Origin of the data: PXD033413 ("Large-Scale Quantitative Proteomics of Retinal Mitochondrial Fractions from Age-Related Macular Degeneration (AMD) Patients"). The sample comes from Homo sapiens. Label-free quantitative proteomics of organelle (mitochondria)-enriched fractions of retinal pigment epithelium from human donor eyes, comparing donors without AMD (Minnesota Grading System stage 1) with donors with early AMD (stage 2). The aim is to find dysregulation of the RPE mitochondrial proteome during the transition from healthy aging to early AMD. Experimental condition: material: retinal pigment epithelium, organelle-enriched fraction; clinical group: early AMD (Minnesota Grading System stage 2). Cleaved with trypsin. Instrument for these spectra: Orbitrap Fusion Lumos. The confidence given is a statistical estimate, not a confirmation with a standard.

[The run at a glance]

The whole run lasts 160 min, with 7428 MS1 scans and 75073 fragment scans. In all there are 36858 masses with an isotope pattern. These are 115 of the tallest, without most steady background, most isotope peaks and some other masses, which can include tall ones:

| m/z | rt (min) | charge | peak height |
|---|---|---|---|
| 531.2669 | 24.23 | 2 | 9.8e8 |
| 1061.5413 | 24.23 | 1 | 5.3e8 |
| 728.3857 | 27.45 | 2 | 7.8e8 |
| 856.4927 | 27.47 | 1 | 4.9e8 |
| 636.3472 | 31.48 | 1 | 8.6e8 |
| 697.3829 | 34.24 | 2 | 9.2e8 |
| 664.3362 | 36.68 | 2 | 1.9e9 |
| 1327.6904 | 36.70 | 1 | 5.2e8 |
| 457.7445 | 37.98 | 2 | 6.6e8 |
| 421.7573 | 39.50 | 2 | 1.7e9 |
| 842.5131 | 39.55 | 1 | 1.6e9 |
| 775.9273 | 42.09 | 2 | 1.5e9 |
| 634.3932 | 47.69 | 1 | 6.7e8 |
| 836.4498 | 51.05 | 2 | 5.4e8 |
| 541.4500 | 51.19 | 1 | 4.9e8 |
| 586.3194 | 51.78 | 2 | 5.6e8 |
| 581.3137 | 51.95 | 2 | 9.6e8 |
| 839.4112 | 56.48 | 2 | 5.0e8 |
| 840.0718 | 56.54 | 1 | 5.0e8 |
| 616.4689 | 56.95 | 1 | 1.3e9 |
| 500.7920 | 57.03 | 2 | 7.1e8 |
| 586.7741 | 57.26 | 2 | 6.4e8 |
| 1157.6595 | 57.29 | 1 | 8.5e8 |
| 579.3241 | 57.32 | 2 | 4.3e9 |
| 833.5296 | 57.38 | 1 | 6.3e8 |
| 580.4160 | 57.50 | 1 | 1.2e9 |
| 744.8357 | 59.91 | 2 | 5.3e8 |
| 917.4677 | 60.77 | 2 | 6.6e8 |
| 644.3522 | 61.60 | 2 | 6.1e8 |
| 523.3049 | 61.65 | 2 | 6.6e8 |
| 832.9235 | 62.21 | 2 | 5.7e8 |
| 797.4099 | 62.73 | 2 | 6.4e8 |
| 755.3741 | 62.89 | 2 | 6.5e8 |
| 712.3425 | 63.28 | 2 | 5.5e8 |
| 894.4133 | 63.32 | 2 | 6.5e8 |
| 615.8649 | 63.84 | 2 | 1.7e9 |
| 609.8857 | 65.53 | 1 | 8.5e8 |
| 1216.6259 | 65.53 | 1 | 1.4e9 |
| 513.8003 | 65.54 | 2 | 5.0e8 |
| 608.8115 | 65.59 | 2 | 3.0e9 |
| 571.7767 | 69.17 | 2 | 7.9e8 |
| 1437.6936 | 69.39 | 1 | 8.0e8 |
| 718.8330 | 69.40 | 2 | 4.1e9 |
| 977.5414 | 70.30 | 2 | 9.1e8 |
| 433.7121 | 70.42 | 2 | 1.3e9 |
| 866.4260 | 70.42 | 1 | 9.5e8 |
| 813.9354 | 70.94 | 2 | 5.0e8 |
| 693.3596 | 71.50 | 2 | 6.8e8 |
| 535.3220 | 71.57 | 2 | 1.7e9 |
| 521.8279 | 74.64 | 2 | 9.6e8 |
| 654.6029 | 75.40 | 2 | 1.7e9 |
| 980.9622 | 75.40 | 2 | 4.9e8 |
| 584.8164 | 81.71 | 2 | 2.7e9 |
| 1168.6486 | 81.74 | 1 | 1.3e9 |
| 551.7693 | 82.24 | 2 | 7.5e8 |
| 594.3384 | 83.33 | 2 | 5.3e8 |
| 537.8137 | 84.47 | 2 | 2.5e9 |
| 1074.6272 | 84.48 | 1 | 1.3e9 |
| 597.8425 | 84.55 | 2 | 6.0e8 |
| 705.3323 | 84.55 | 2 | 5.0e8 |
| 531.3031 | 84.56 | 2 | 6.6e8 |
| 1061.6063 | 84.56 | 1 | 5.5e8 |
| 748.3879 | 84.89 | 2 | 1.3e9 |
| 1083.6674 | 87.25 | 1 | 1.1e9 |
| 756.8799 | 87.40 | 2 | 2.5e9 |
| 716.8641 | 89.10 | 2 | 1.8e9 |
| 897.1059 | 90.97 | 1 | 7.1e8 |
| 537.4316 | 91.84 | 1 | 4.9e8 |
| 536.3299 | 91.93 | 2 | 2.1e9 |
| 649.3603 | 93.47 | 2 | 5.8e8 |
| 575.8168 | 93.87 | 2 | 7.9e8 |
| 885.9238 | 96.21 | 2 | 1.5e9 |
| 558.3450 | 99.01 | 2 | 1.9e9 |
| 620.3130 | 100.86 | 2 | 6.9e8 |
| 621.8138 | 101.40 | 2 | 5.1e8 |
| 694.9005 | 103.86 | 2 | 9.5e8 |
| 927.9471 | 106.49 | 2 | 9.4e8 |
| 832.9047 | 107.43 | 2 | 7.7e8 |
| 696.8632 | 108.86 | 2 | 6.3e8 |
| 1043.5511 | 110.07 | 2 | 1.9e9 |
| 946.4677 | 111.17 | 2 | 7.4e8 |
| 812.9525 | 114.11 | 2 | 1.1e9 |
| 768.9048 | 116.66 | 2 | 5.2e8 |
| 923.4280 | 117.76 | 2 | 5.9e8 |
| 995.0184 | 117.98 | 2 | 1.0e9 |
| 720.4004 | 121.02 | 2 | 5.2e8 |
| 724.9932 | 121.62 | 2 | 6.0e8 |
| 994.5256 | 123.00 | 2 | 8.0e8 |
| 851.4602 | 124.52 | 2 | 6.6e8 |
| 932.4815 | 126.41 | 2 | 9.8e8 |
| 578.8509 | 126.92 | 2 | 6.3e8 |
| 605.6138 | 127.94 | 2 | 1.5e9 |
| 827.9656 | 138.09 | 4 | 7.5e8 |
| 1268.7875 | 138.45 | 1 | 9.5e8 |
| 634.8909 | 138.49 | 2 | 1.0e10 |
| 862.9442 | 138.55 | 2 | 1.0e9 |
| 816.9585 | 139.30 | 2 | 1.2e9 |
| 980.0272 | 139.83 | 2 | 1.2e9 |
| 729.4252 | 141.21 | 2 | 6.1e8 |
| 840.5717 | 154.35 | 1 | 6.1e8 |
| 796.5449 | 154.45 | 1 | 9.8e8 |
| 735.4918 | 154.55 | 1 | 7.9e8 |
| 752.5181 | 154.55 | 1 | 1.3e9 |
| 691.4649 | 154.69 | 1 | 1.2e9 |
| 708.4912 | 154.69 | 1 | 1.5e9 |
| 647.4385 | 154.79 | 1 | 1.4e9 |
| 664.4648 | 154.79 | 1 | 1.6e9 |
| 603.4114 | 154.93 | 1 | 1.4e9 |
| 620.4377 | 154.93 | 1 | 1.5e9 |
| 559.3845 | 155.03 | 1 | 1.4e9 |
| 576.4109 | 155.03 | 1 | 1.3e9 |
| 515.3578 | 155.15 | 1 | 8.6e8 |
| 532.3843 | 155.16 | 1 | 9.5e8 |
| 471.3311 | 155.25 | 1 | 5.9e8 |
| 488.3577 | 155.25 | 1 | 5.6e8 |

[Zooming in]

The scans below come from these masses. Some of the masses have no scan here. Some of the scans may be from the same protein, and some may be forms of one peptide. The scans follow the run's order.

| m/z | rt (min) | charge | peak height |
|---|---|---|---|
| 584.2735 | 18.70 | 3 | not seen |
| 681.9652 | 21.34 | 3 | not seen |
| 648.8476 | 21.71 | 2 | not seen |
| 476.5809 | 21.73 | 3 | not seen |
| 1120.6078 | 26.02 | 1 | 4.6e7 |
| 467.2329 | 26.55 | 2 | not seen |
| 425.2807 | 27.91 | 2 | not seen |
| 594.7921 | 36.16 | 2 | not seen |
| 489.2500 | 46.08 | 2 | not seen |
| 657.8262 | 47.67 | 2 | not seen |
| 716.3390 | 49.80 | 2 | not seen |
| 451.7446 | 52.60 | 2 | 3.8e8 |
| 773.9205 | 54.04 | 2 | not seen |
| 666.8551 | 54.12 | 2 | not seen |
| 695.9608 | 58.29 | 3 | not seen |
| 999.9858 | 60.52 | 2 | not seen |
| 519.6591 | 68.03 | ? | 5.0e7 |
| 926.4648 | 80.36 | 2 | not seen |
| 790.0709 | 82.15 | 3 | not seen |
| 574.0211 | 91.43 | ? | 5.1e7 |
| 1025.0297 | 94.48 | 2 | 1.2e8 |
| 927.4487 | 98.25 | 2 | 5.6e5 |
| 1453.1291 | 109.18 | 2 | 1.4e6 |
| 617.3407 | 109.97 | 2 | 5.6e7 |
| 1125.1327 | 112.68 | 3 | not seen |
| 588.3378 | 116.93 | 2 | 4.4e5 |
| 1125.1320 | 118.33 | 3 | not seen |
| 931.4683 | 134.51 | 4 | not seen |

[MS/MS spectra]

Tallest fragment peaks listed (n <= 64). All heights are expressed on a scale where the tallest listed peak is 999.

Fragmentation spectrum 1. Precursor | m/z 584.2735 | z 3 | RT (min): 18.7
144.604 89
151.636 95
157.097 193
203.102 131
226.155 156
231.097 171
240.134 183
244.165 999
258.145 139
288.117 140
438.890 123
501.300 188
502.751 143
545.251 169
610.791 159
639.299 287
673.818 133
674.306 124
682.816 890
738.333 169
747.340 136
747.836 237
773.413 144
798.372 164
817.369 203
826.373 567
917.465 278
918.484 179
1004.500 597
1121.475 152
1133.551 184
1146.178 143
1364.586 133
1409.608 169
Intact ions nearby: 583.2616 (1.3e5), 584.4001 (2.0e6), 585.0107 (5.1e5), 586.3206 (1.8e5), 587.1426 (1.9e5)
Peptide: VGTESGSESGSSNAKEPK [99%]
From: Small ribosomal subunit protein bS1m (MRPS28, Q9Y2Q9)
Ion assignments:
y2	244.165
y4	501.300
y7	773.413
y9	917.465
y10	1004.500
y10 2+	502.751
y11	1133.551
y12 2+	610.791
y13 2+	639.299
y14 2+	682.816
y15 2+	747.340
y17 2+	826.373
b2	157.097
b3	258.145
y2-H2O	226.155
y14-H2O 2+	673.818
y14-NH3 2+	674.306
y15-H2O 2+	738.333
y17-H2O 2+	817.369
b3-H2O	240.134
TE-CO internal	203.102
TE internal	231.097
GTE internal	288.117
y15 2+ isotope	747.836

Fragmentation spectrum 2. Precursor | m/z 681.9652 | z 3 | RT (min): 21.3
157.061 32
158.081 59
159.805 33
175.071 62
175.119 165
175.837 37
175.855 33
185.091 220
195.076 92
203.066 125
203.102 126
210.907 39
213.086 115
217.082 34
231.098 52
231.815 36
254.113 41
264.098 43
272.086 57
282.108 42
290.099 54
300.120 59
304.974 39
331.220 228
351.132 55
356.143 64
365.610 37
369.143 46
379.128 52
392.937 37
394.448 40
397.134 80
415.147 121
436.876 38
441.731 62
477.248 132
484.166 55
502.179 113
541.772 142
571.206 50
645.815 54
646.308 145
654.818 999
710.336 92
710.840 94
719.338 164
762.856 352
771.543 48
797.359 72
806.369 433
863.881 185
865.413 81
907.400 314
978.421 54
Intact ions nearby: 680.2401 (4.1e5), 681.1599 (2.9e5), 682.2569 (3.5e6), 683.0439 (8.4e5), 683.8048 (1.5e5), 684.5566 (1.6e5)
Peptide: ETSDSSEPEEAPHTTDRR [99%]
From: Rab effector MyRIP (MYRIP, Q8NFW9)
Ion assignments:
y1	175.119
y2	331.220
y7 2+	441.731
y8 2+	477.248
y9 2+	541.772
y11 2+	654.818
y12 2+	719.338
y13 2+	762.856
y14 2+	806.369
y15 2+	863.881
y16 2+	907.400
b2	231.098
y11-H2O 2+	645.815
y11-NH3 2+	646.308
y12-H2O 2+	710.336
y14-H2O 2+	797.359
b2-H2O	213.086
b3-H2O	300.120
b4-H2O	415.147
b5-H2O	502.179
a2	203.102
SS-H2O internal	157.061
SS internal	175.071
SD internal	203.066
SE internal	217.082
SDS-H2O internal	272.086
SDS internal	290.099
EPE internal	356.143
y12-H2O 2+ isotope	710.840

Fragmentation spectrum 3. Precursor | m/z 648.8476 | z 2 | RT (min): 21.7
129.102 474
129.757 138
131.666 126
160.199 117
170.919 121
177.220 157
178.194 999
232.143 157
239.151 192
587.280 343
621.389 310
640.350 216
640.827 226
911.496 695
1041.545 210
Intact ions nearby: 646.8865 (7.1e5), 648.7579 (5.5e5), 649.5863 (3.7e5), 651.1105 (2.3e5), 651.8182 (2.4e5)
Peptide: KQEPVKPEEGR [90%]
From: Transforming protein RhoA (RHOA, P61586)
Ion assignments:
y2	232.143
y5	587.280
y8	911.496
b2-H2O	239.151

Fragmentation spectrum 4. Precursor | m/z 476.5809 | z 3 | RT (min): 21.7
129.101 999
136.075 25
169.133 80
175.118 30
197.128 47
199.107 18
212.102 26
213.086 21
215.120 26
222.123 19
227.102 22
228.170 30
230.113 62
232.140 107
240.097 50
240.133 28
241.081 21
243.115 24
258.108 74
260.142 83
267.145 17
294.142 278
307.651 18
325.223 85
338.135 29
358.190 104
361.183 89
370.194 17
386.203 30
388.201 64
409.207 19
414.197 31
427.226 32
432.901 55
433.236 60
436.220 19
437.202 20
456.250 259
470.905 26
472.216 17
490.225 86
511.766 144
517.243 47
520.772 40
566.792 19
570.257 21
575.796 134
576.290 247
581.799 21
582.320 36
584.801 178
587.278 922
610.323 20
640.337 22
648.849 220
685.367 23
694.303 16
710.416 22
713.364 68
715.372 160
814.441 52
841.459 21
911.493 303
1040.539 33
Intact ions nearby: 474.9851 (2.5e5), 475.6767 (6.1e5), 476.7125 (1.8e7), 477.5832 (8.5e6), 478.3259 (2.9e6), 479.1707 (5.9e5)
Compared with scan 3, the neutral mass is about 131.04 Da heavier. The peaks in common include scan 3's y2, y5 and y8.
Peptide: MKQEPVKPEEGR [99%]
From: Transforming protein RhoA (RHOA, P61586)
Ion assignments:
y1	175.118
y2	232.140
y3	361.183
y4	490.225
y5	587.278
y5 2+	294.142
y6	715.372
y6 2+	358.190
y7	814.441
y8	911.493
y8 2+	456.250
y9	1040.539
y9 2+	520.772
y10 2+	584.801
y11 2+	648.849
y11 3+	432.901
b2	260.142
b3	388.201
b4	517.243
b5 2+	307.651
b6	713.364
b7	841.459
y4-H2O	472.216
y5-NH3	570.257
y9-H2O 2+	511.766
y10-H2O 2+	575.796
y10-NH3 2+	576.290
y11-NH3 2+	640.337
b2-NH3	243.115
b3-H2O	370.194
a6	685.367
parent-NH3 3+	470.905
PV-CO internal	169.133
PV internal	197.128
EP-CO internal	199.107
EP internal	227.102
VK internal	228.170
QE-CO internal	230.113
QE-H2O internal	240.097
QE internal	258.108
PVK internal	325.223
KQE internal	386.203
y11 3+ isotope	433.236

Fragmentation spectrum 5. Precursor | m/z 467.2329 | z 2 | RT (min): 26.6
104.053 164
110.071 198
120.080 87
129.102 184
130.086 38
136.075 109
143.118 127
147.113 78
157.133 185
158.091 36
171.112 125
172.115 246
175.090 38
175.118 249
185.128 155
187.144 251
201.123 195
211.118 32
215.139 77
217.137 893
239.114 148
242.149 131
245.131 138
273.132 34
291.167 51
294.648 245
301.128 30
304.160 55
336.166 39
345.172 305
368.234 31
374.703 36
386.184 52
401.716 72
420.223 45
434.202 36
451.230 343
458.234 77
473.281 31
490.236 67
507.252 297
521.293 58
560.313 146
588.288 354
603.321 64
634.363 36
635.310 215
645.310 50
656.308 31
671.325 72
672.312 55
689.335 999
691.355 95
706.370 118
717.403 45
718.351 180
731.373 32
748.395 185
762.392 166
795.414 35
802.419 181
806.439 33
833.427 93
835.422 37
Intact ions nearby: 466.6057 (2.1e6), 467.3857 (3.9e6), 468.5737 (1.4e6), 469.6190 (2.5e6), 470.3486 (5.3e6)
Peptide: MITHFER [99%]
From: Transmembrane protein 87A (TMEM87A, Q8NBN3)
Ion assignments:
y1	175.118
y2	304.160
y3	451.230
y4	588.288
y4 2+	294.648
y5	689.335
y5 2+	345.172
y6	802.419
y6 2+	401.716
b2	245.131
y1-NH3	158.091
y3-NH3	434.202
y5-H2O	671.325
y5-NH3	672.312
y5-H2O 2+	336.166
a2	217.137
IT-CO internal	187.144
TH-CO internal	211.118
IT internal	215.139
TH internal	239.114
THF internal	386.184
immonium M	104.053
immonium H	110.071
immonium F	120.080
Probable second peptide in the scan: ALLQSSASR (2+), giving b2 185.128, y4 420.223, y5 507.252, y6 635.310, y7 748.395

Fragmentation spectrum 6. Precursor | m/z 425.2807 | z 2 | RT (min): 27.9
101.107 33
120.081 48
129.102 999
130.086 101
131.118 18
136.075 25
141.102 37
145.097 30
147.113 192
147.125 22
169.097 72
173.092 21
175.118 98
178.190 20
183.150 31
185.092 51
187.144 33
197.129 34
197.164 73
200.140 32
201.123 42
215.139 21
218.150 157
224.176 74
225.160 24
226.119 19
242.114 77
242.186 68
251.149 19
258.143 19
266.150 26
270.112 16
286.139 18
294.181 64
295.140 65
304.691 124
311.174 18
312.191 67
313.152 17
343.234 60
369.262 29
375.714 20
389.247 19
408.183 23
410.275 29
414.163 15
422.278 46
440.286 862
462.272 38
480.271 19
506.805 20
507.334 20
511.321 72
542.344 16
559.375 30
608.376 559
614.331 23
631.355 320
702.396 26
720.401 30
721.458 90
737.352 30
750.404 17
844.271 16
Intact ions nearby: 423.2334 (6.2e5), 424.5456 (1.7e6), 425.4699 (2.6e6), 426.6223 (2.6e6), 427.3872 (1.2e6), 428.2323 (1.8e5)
Peptide: KLPAPPVK [99%]
From: Rab effector MyRIP (MYRIP, Q8NFW9)
Ion assignments:
y1	147.113
y3	343.234
y4	440.286
y5	511.321
y6	608.376
y6 2+	304.691
y7	721.458
b2	242.186
b4	410.275
y1-H2O	129.102
y1-NH3	130.086
y4-H2O	422.278
b2-H2O	224.176
b2-NH3	225.160
b4-NH3 2+	197.129
b6-NH3 2+	294.181
a1	101.107
PA-CO internal	141.102
PA internal	169.097
PAP internal	266.150
PAPPV internal	462.272

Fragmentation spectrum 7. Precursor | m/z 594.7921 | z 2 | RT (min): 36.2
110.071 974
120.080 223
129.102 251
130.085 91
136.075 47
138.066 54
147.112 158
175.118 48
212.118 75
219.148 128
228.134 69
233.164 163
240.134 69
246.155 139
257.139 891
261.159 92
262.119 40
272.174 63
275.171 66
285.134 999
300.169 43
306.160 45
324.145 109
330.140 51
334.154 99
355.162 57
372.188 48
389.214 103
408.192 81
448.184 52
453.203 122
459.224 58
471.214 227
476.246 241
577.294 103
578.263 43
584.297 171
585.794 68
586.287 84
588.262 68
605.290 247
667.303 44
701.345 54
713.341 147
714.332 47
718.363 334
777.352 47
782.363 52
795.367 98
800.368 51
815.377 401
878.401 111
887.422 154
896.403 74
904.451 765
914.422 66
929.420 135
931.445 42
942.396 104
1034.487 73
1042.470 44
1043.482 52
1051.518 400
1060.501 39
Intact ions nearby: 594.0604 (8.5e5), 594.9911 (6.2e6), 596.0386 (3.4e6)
Peptide: HFWIESNQK [99%]
From: Cytochrome P450 4V2 (CYP4V2, Q6ZWL3)
Ion assignments:
y1	147.112
y2	275.171
y3	389.214
y4	476.246
y5	605.290
y7	904.451
y8	1051.518
b2	285.134
b3	471.214
b4	584.297
b5	713.341
b6	800.368
b7	914.422
b8	1042.470
y1-H2O	129.102
y1-NH3	130.085
y3-NH3	372.188
y4-NH3	459.224
y5-NH3	588.262
y6-NH3	701.345
y7-NH3	887.422
y8-NH3	1034.487
b3-H2O	453.203
b6-H2O	782.363
b7-H2O	896.403
a2	257.139
WI-CO internal	272.174
WI internal	300.169
FW-CO internal	306.160
SNQ internal	330.140
FW internal	334.154
immonium H	110.071
immonium F	120.080
b8 isotope	1043.482

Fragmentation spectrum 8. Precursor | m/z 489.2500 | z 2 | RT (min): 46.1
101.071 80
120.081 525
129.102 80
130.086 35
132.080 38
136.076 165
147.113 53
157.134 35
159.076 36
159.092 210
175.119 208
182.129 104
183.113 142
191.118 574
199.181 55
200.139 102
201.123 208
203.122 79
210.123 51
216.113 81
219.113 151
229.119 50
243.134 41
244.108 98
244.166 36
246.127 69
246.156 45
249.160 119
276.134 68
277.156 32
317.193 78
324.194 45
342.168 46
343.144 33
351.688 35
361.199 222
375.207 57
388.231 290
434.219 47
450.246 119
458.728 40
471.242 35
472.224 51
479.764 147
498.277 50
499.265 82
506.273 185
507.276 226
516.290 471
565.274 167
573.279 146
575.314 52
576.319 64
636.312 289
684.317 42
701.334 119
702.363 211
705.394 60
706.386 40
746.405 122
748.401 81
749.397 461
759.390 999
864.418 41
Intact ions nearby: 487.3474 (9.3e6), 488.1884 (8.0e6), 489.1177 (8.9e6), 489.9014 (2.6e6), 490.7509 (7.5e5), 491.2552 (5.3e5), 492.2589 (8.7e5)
Peptide: AFGWQAAAR [99%]
From: Progestin and adipoQ receptor family member 4 (PAQR4, Q8N4S7)
Ion assignments:
y1	175.119
y2	246.156
y3	317.193
y4	388.231
y5	516.290
y6	702.363
y6 2+	351.688
y7	759.390
b2	219.113
b3	276.134
y5-NH3	499.265
a2	191.118
GW-CO internal	216.113
GW internal	244.108
immonium Q	101.071
immonium F	120.081
immonium W	159.092
Probable second peptide in the scan: EVLADFQR (2+), giving b2 229.119, y3 450.246, y4 565.274, y5 636.312, y6 749.397

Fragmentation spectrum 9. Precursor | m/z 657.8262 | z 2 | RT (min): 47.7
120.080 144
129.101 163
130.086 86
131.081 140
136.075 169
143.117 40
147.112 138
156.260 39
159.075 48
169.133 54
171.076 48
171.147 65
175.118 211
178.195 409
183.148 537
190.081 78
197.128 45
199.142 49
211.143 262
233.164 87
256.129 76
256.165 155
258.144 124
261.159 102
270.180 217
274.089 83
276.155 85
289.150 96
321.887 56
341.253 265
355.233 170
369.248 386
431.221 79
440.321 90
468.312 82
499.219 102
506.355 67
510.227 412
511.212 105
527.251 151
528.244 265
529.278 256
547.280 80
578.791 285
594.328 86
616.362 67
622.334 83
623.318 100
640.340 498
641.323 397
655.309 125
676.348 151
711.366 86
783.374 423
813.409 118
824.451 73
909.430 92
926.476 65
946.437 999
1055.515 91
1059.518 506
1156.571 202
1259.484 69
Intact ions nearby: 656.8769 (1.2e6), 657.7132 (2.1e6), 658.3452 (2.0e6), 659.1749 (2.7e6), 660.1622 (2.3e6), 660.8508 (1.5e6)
Peptide: SAPLYQRPGYY [99%]
From: Bestrophin-1 (BEST1, O76090)
Ion assignments:
y4	499.219
y5	655.309
y6	783.374
y7	946.437
y8	1059.518
y9	1156.571
y9 2+	578.791
b2	159.075
b3	256.129
a2	131.081
immonium Y	136.075

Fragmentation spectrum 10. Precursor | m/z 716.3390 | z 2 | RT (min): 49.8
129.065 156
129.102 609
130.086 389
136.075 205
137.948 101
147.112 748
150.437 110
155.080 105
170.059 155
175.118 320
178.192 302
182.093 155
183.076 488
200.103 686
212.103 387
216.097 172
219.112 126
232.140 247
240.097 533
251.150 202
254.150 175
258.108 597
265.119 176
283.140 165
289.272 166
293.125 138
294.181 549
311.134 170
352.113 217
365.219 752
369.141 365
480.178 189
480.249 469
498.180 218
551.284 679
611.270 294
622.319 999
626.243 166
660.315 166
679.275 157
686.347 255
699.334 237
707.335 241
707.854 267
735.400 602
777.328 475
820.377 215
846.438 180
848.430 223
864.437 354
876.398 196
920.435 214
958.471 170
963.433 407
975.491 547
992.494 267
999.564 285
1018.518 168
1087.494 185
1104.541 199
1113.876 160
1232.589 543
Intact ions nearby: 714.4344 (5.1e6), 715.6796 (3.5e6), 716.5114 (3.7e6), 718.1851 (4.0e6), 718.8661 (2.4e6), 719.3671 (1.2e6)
Peptide: AQQ[Ammonia-loss]EQELAADAFK [45%] / AQQEQ[Ammonia-loss]ELAADAFK [30%] / none of these [25%]
Positional isomers that this scan does not fully resolve.
From: Glucosidase 2 subunit beta (PRKCSH, P14314), if the peptide is right
Ion assignments under the best match:
y1	147.112
y2	294.181
y3	365.219
y4	480.249
y5	551.284
y6	622.319
y7	735.400
y8	864.437
y9	992.494
y11	1232.589
b2	200.103
b3	311.134
y1-H2O	129.102
y1-NH3	130.086
y8-H2O	846.438
y9-NH3	975.491
y10-NH3	1104.541
b2-H2O	182.093
b2-NH3	183.076
b3-H2O	293.125
b6-H2O	679.275
a3	283.140
parent-H2O 2+	707.335
QQ[Ammonia-loss]-CO internal	212.103
AF internal	219.112
QQ[Ammonia-loss] internal	240.097
EQ internal	258.108
QQ[Ammonia-loss]E internal	369.141
Q[Ammonia-loss]EQE internal	498.180

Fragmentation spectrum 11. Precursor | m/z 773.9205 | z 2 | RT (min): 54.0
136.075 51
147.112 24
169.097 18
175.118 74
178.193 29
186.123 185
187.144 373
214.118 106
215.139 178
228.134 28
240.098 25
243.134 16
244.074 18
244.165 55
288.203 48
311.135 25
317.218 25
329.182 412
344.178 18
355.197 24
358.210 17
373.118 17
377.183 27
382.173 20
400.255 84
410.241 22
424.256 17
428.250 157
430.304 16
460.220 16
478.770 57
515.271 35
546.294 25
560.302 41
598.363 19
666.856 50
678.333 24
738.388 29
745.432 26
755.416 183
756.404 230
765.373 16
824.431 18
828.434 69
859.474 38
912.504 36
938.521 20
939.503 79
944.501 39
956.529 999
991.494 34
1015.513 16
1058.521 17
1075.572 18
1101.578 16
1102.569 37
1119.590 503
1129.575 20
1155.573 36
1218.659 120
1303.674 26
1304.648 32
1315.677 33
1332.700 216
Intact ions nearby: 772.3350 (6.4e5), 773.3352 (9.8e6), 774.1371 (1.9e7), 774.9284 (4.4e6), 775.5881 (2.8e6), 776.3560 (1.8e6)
Peptide: TINVYPNFRPTPK [99%]
From: NADH dehydrogenase [ubiquinone] 1 beta subcomplex subunit 4 (NDUFB4, O95168)
Ion assignments:
y1	147.112
y2	244.165
y5	598.363
y6	745.432
y7	859.474
y8	956.529
y8 2+	478.770
y9	1119.590
y9 2+	560.302
y10	1218.659
y11	1332.700
y11 2+	666.856
b2	215.139
b3	329.182
b4	428.250
b11	1303.674
y4-H2O	424.256
y8-H2O	938.521
y8-NH3	939.503
y9-H2O	1101.578
y9-NH3	1102.569
y11-NH3	1315.677
b4-H2O	410.241
a2	187.144
a4	400.255
NV-CO internal	186.123
NV internal	214.118
IN internal	228.134
NVY internal	377.183
PNFR internal	515.271
immonium Y	136.075

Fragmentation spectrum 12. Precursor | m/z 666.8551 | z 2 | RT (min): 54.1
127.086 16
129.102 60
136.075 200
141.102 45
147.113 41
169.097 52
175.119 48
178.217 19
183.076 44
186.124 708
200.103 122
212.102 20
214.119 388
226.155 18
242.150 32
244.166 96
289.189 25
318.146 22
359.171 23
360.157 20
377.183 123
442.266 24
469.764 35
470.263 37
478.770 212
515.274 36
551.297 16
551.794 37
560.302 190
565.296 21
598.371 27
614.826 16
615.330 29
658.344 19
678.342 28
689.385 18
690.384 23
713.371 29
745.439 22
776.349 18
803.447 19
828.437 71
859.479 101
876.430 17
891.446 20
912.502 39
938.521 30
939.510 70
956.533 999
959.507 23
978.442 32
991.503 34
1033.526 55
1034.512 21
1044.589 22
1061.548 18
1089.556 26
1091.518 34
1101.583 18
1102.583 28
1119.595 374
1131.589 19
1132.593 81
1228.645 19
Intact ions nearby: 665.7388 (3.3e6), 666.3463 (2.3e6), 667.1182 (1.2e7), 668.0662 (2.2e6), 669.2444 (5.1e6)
Against scan 11, this peptide measures about 214.13 Da lighter. The peaks in common include that scan's y2, y5, y6, y7, y8, y8 2+, y9 and y9 2+. Shifted by that mass: scan 11's b4 to 214.119 (b2 here), b11 to 1089.556 (b9 here).
Peptide: NVYPNFRPTPK [99%]
From: NADH dehydrogenase [ubiquinone] 1 beta subcomplex subunit 4 (NDUFB4, O95168)
Ion assignments:
y1	147.113
y2	244.166
y4	442.266
y5	598.371
y6	745.439
y7	859.479
y8	956.533
y8 2+	478.770
y9	1119.595
y9 2+	560.302
b2	214.119
b3	377.183
b7	891.446
b9	1089.556
y1-H2O	129.102
y2-H2O	226.155
y8-H2O	938.521
y8-NH3	939.510
y8-H2O 2+	469.764
y9-H2O	1101.583
y9-H2O 2+	551.297
b3-H2O	359.171
b3-NH3	360.157
a2	186.124
a9	1061.548
parent-NH3 2+	658.344
PN internal	212.102
PNFR internal	515.274
PNFRPT internal	713.371
immonium Y	136.075
y8-H2O 2+ isotope	470.263

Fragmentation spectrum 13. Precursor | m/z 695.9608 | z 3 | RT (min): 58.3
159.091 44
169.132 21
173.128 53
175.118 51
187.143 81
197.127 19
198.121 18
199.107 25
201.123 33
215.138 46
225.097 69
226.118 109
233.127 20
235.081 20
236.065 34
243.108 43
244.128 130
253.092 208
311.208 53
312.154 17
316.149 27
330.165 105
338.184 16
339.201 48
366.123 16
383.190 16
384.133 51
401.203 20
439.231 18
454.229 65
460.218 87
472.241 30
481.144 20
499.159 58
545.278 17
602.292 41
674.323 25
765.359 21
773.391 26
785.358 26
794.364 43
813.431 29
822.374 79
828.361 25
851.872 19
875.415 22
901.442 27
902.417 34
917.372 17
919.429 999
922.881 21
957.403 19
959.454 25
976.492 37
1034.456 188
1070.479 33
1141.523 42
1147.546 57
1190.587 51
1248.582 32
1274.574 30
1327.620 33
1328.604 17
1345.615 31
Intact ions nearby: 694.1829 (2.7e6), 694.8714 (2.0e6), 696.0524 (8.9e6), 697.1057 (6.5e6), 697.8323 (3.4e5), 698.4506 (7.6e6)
Peptide: DHMDPYWALENRDEAHS [99%]
From: Bestrophin-1 (BEST1, O76090)
Ion assignments:
y2	243.108
y7	828.361
y8	957.403
y9	1070.479
y10	1141.523
y11	1327.620
y13 2+	794.364
y14 2+	851.872
b2	253.092
b3	384.133
b4	499.159
y13-H2O 2+	785.358
b2-H2O	235.081
b3-H2O	366.123
b4-H2O	481.144
a2	225.097
immonium W	159.091

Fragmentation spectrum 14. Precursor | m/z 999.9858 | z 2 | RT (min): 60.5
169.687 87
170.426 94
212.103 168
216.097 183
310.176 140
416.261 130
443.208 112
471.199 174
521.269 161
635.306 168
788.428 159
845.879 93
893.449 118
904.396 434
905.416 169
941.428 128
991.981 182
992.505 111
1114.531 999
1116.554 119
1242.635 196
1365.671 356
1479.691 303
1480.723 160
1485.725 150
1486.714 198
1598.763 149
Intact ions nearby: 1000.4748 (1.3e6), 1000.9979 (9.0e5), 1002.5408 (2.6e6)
Peptide: SQGQLNEKPLPEGWEMR [90%]
From: E3 ubiquitin-protein ligase Itchy homolog (ITCH, Q96J02)
Ion assignments:
y7	904.396
y9	1114.531
y10	1242.635
y12	1485.725
b2	216.097

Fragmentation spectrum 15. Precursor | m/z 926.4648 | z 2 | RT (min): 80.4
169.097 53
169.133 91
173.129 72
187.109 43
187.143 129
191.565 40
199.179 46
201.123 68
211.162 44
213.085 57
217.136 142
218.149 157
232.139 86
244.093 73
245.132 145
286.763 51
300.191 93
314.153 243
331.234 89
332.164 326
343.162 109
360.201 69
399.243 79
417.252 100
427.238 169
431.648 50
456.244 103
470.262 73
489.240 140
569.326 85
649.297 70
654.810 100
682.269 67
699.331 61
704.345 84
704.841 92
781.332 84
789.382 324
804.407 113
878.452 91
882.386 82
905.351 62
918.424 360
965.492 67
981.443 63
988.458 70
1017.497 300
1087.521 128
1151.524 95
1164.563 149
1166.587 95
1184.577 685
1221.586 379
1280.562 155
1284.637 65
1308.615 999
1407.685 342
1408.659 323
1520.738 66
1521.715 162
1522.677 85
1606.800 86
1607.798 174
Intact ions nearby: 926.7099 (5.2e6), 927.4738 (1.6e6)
Peptide: LMSLVSGFVEGKDEQGR [99%]
From: Bestrophin-1 (BEST1, O76090)
Ion assignments:
y2	232.139
y3	360.201
y4	489.240
y7	789.382
y8	918.424
y9	1017.497
y10	1164.563
y11	1221.586
y12	1308.615
y12 2+	654.810
y13	1407.685
y13 2+	704.345
y15	1607.798
y15 2+	804.407
b2	245.132
b3	332.164
b3-H2O	314.153
b4-H2O	427.238
a2	217.136
VS-H2O internal	169.097
SL-CO internal	173.129
VS internal	187.109
SL internal	201.123
SLV internal	300.191
y13 2+ isotope	704.841

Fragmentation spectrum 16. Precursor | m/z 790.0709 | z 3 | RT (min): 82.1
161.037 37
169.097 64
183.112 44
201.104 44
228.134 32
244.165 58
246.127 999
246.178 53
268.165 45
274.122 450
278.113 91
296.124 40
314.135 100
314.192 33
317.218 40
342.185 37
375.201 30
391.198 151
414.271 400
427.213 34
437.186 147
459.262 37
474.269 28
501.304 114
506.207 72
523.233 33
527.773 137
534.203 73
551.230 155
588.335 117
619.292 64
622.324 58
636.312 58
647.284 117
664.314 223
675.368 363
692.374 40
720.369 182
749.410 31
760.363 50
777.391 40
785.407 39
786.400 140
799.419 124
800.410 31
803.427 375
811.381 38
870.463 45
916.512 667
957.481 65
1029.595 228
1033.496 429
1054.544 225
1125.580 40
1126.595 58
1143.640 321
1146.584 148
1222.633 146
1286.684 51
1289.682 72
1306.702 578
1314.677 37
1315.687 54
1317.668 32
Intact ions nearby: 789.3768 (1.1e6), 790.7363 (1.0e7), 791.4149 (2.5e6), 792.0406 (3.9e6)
Peptide: YRSEALPTDLPAPSAPDLTEPK [90%]
From: Glucosidase 2 subunit beta (PRKCSH, P14314)
Ion assignments:
y2	244.165
y7	799.419
y8	870.463
y9	957.481
y10	1054.544
y10 2+	527.773
y11	1125.580
y12	1222.633
b6	720.369
b9	1033.496
b10	1146.584
b11 2+	622.324
b12	1314.677
b15 2+	785.407
y8-NH3 2+	427.213
a6	692.374
a12	1286.684
b12 isotope	1315.687
Probable second peptide in the scan: C[Carbamidomethyl]IYNLLQSSSPAVK (2+), giving b2 274.122, y3 317.218, y4 414.271, b3 437.186, y5 501.304, b4 551.230, y6 588.335, b5 664.314, y7 675.368, y8 803.427, y9 916.512, y10 1029.595, y11 1143.640, y12 1306.702

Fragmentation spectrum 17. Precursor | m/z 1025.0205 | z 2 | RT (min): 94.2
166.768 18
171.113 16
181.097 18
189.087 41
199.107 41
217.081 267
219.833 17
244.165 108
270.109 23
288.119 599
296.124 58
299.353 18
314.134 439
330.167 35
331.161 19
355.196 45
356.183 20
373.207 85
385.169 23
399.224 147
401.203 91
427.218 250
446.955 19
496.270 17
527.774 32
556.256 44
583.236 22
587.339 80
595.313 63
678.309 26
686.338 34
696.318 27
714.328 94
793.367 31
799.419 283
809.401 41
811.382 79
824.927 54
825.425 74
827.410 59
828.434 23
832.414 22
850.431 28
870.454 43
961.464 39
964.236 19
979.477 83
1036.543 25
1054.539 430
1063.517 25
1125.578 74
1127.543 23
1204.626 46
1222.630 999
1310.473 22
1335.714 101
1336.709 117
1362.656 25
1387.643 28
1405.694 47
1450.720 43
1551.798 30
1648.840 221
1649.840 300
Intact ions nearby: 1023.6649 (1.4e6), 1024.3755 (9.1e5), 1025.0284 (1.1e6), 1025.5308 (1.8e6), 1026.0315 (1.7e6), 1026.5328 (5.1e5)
Relative to scan 16, this peptide measures about 319.16 Da lighter. The peaks in common include that scan's y2, y7, y8, y10, y10 2+, y11 and y12. Moved by the same mass: that scan's b6 to 401.203 (b4 here), b9 to 714.328 (b7 here), b10 to 827.410 (b8 here).
Peptide: SEALPTDLPAPSAPDLTEPK [99%]
From: Glucosidase 2 subunit beta (PRKCSH, P14314)
Ion assignments:
y2	244.165
y3	373.207
y5	587.339
y7	799.419
y8	870.454
y10	1054.539
y10 2+	527.774
y11	1125.578
y12	1222.630
y13	1335.714
y15	1551.798
y16	1648.840
y16 2+	824.927
b2	217.081
b3	288.119
b4	401.203
b7	714.328
b8	827.410
y3-H2O	355.196
y3-NH3	356.183
y12-H2O	1204.626
b3-H2O	270.109
b7-H2O	696.318
b8-H2O	809.401
a2	189.087
a7	686.338
PT-CO internal	171.113
PT-H2O internal	181.097
PT internal	199.107
PTD-H2O internal	296.124
PTD internal	314.134
TDL internal	330.167
LPTD internal	427.218
y16 2+ isotope	825.425
y13 isotope	1336.709
y16 isotope	1649.840

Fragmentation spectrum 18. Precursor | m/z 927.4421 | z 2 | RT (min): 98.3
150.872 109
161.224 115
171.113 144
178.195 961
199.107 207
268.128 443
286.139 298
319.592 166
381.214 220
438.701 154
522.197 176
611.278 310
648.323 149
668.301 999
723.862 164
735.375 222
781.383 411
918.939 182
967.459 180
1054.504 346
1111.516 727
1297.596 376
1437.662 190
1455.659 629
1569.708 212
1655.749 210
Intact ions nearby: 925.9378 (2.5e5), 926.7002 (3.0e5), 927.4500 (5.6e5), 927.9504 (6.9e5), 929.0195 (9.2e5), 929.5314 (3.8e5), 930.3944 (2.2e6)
Peptide: PTSLGTWGSWIGPDHDK [99%]
From: Glucosidase 2 subunit beta (PRKCSH, P14314)
Ion assignments:
y5	611.278
y6	668.301
y7	781.383
y8	967.459
y9	1054.504
y10	1111.516
y11	1297.596
y13	1455.659
b2	199.107
b3	286.139
b3-H2O	268.128
b4-H2O	381.214
a2	171.113
parent-NH3 2+	918.939

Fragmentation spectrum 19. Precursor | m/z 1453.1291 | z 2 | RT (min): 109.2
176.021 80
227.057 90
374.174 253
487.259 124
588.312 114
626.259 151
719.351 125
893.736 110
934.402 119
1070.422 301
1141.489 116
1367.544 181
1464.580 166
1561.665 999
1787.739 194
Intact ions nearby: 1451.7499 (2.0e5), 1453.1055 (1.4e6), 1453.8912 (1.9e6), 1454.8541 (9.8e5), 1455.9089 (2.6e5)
Peptide: LMELMTPAAC[Carbamidomethyl]PEPPPEAPTEDDHDEL [90%]
From: Glucosidase 2 subunit beta (PRKCSH, P14314)
Ion assignments:
y9	1070.422
y12	1367.544
y14	1561.665
y16	1787.739
b3	374.174
b4	487.259
b6	719.351
PAAC[Carbamidomethyl]PE internal	626.259

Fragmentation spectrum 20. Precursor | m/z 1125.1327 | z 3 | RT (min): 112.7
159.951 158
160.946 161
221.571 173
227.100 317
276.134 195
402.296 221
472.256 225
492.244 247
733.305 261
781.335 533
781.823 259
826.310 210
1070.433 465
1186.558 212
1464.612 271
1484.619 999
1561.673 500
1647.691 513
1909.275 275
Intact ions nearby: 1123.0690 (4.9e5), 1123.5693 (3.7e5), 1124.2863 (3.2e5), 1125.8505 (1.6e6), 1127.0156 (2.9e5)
Peptide: C[Carbamidomethyl]EYLMELM[Oxidation]TPAAC[Carbamidomethyl]PEPPPEAPTEDDHDEL [55%] / none of these [45%]
From: Glucosidase 2 subunit beta (PRKCSH, P14314), if the peptide is right
Ion assignments:
y9	1070.433
y13	1464.612
y14	1561.673
y14 2+	781.335
b6	826.310
PPPEA internal	492.244

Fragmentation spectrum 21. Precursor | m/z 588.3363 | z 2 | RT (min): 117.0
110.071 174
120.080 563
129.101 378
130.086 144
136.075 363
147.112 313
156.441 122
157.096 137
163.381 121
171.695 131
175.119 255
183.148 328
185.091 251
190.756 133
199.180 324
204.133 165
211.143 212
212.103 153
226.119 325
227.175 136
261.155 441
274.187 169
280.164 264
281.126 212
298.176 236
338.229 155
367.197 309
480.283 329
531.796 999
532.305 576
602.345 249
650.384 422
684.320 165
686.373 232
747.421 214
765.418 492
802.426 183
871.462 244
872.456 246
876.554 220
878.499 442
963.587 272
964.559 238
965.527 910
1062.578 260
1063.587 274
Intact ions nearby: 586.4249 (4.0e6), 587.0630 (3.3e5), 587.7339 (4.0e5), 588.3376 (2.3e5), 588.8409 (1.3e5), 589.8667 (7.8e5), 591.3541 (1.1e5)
Peptide: LPSLYDLINK [99%]
From: Adenosine 3'-phospho 5'-phosphosulfate transporter 2 (SLC35B3, Q9H1N7)
Ion assignments:
y1	147.112
y2	261.155
y5	602.345
y6	765.418
y7	878.499
y8	965.527
y9	1062.578
y9 2+	531.796
b2	211.143
b3	298.176
b7	802.426
y1-H2O	129.101
y1-NH3	130.086
b3-H2O	280.164
a2	183.148
PS-CO internal	157.096
PS internal	185.091
LI-CO internal	199.180
LI internal	227.175
immonium Y	136.075
y9 isotope	1063.587
Probable second peptide in the scan: NPSLLGILYGK (2+), giving y2 204.133, b2 212.103, y3 367.197, y4 480.283, y6 650.384, y8 876.554, y9 963.587

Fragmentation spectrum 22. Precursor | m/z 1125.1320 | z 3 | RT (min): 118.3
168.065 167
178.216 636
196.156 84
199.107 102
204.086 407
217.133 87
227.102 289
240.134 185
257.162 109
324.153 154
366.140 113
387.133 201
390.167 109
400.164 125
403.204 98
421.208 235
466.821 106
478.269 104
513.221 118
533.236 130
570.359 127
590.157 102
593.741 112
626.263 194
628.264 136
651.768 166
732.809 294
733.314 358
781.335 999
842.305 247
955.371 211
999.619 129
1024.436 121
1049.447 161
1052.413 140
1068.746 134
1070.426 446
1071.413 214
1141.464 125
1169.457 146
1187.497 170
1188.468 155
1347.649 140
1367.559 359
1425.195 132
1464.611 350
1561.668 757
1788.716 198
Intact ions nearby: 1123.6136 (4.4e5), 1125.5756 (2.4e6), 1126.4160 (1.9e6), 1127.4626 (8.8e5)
Compared with scan 19, the neutral mass is about 468.13 Da heavier. Shared peaks include scan 19's y9, y12 and y14. Moved by the same mass: that scan's b3 to 842.305 (b6 here).
Peptide: C[Carbamidomethyl]EYLM[Oxidation]ELMTPAAC[Carbamidomethyl]PEPPPEAPTEDDHDEL [90%]
From: Glucosidase 2 subunit beta (PRKCSH, P14314)
Ion assignments:
y9	1070.426
y10	1141.464
y12	1367.559
y13	1464.611
y13 2+	732.809
y14	1561.668
y14 2+	781.335
b6	842.305
y9-H2O	1052.413
b9-H2O	1169.457
TP internal	199.107
PE internal	227.102
PAA internal	240.134
PEP internal	324.153
C[Carbamidomethyl]PE internal	387.133
LM[Oxidation]E internal	390.167
PAAC[Carbamidomethyl] internal	400.164
PEPP internal	421.208
PAAC[Carbamidomethyl]PE internal	626.263
y13 2+ isotope	733.314

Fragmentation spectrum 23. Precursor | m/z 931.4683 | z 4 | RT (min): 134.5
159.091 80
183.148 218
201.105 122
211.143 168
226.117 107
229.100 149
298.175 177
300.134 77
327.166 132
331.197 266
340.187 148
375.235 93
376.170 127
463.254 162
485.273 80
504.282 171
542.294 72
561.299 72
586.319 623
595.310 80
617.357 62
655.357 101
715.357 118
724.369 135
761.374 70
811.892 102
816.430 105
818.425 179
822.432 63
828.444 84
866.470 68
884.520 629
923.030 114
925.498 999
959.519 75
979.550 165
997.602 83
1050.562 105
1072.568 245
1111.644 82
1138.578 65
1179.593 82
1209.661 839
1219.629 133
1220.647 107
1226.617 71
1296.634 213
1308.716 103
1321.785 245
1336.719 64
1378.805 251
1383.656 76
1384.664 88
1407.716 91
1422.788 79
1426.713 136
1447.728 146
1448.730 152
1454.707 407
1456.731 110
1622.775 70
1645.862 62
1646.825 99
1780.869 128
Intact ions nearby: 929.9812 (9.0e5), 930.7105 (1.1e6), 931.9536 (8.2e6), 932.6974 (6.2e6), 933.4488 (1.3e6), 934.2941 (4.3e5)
Peptide: SAPLYQRPGYYSAPQTPLSPTPMFFPLEPSAPSK [90%]
From: Bestrophin-1 (BEST1, O76090)
Ion assignments:
y3	331.197
y6	586.319
y7	715.357
y8	828.444
y9	925.498
y9 2+	463.254
y10	1072.568
y11	1219.629
y13	1447.728
y13 2+	724.369
b7	816.430
b11	1296.634
b12	1383.656
b13	1454.707
b16	1780.869
b21 2+	1138.578
a13	1426.713
PLS internal	298.175
PQT internal	327.166
PLE internal	340.187
PMF internal	376.170
PLEPSA internal	595.310
b12 isotope	1384.664
y13 isotope	1448.730
Probable second peptide in the scan: KEGGLGPLNIPLLADVTR (2+), giving y3 375.235, b5 485.273, b6 542.294, y5 561.299, b9 866.470, y8 884.520, b10 979.550, y9 997.602, y10 1111.644, y12 1321.785, y13 1378.805

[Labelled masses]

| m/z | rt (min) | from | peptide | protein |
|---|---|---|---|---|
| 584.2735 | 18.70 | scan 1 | VGTESGSESGSSNAKEPK | MRPS28 |
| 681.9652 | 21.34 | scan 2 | ETSDSSEPEEAPHTTDRR | MYRIP |
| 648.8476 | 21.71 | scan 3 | KQEPVKPEEGR | RHOA |
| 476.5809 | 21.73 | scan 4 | MKQEPVKPEEGR | RHOA |
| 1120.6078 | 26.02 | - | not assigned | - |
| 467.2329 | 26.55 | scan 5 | MITHFER | TMEM87A |
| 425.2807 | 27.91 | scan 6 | KLPAPPVK | MYRIP |
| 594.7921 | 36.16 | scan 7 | HFWIESNQK | CYP4V2 |
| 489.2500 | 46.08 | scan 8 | AFGWQAAAR | PAQR4 |
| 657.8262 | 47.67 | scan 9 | SAPLYQRPGYY | BEST1 |
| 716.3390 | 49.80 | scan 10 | AQQ[Ammonia-loss]EQELAADAFK (only a guess) | PRKCSH, if the peptide is right |
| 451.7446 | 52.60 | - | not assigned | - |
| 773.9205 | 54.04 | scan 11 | TINVYPNFRPTPK | NDUFB4 |
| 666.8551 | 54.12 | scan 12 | NVYPNFRPTPK | NDUFB4 |
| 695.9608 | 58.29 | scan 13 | DHMDPYWALENRDEAHS | BEST1 |
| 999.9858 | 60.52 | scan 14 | SQGQLNEKPLPEGWEMR | ITCH |
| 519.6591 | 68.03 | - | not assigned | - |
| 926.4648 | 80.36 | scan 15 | LMSLVSGFVEGKDEQGR | BEST1 |
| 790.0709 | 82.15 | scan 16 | YRSEALPTDLPAPSAPDLTEPK | PRKCSH |
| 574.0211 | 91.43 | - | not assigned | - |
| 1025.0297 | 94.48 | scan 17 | SEALPTDLPAPSAPDLTEPK | PRKCSH |
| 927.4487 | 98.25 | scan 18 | PTSLGTWGSWIGPDHDK | PRKCSH |
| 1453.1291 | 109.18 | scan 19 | LMELMTPAAC[Carbamidomethyl]PEPPPEAPTEDDHDEL | PRKCSH |
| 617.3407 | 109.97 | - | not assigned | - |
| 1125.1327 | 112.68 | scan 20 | C[Carbamidomethyl]EYLMELM[Oxidation]TPAAC[Carbamidomethyl]PEPPPEAPTEDDHDEL (uncertain) | PRKCSH, if the peptide is right |
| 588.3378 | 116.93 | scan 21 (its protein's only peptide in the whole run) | LPSLYDLINK | SLC35B3 (rests on one peptide) |
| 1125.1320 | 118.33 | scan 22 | C[Carbamidomethyl]EYLM[Oxidation]ELMTPAAC[Carbamidomethyl]PEPPPEAPTEDDHDEL | PRKCSH |
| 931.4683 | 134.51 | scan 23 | SAPLYQRPGYYSAPQTPLSPTPMFFPLEPSAPSK | BEST1 |

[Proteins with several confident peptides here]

- Scans 2 and 6: 2 peptides of Rab effector MyRIP (MYRIP, Q8NFW9). These scans cover residues 506-523 and 802-809 of its 859 residues.
- Scans 3 and 4: 2 peptides of Transforming protein RhoA (RHOA, P61586). These scans cover residues 134-145 of its 193 residues.
- Scans 9, 13, 15 and 23: 4 peptides of Bestrophin-1 (BEST1, O76090). These scans cover residues 106-122, 455-488 and 569-585 of its 585 residues.
- Scans 11 and 12: 2 peptides of NADH dehydrogenase [ubiquinone] 1 beta subcomplex subunit 4 (NDUFB4, O95168). These scans cover residues 73-85 of its 129 residues.
- Scans 16, 17, 18, 19 and 22: 5 peptides of Glucosidase 2 subunit beta (PRKCSH, P14314). These scans cover residues 280-301, 443-459 and 500-528 of its 528 residues. Scans 10 and 20 may belong here too.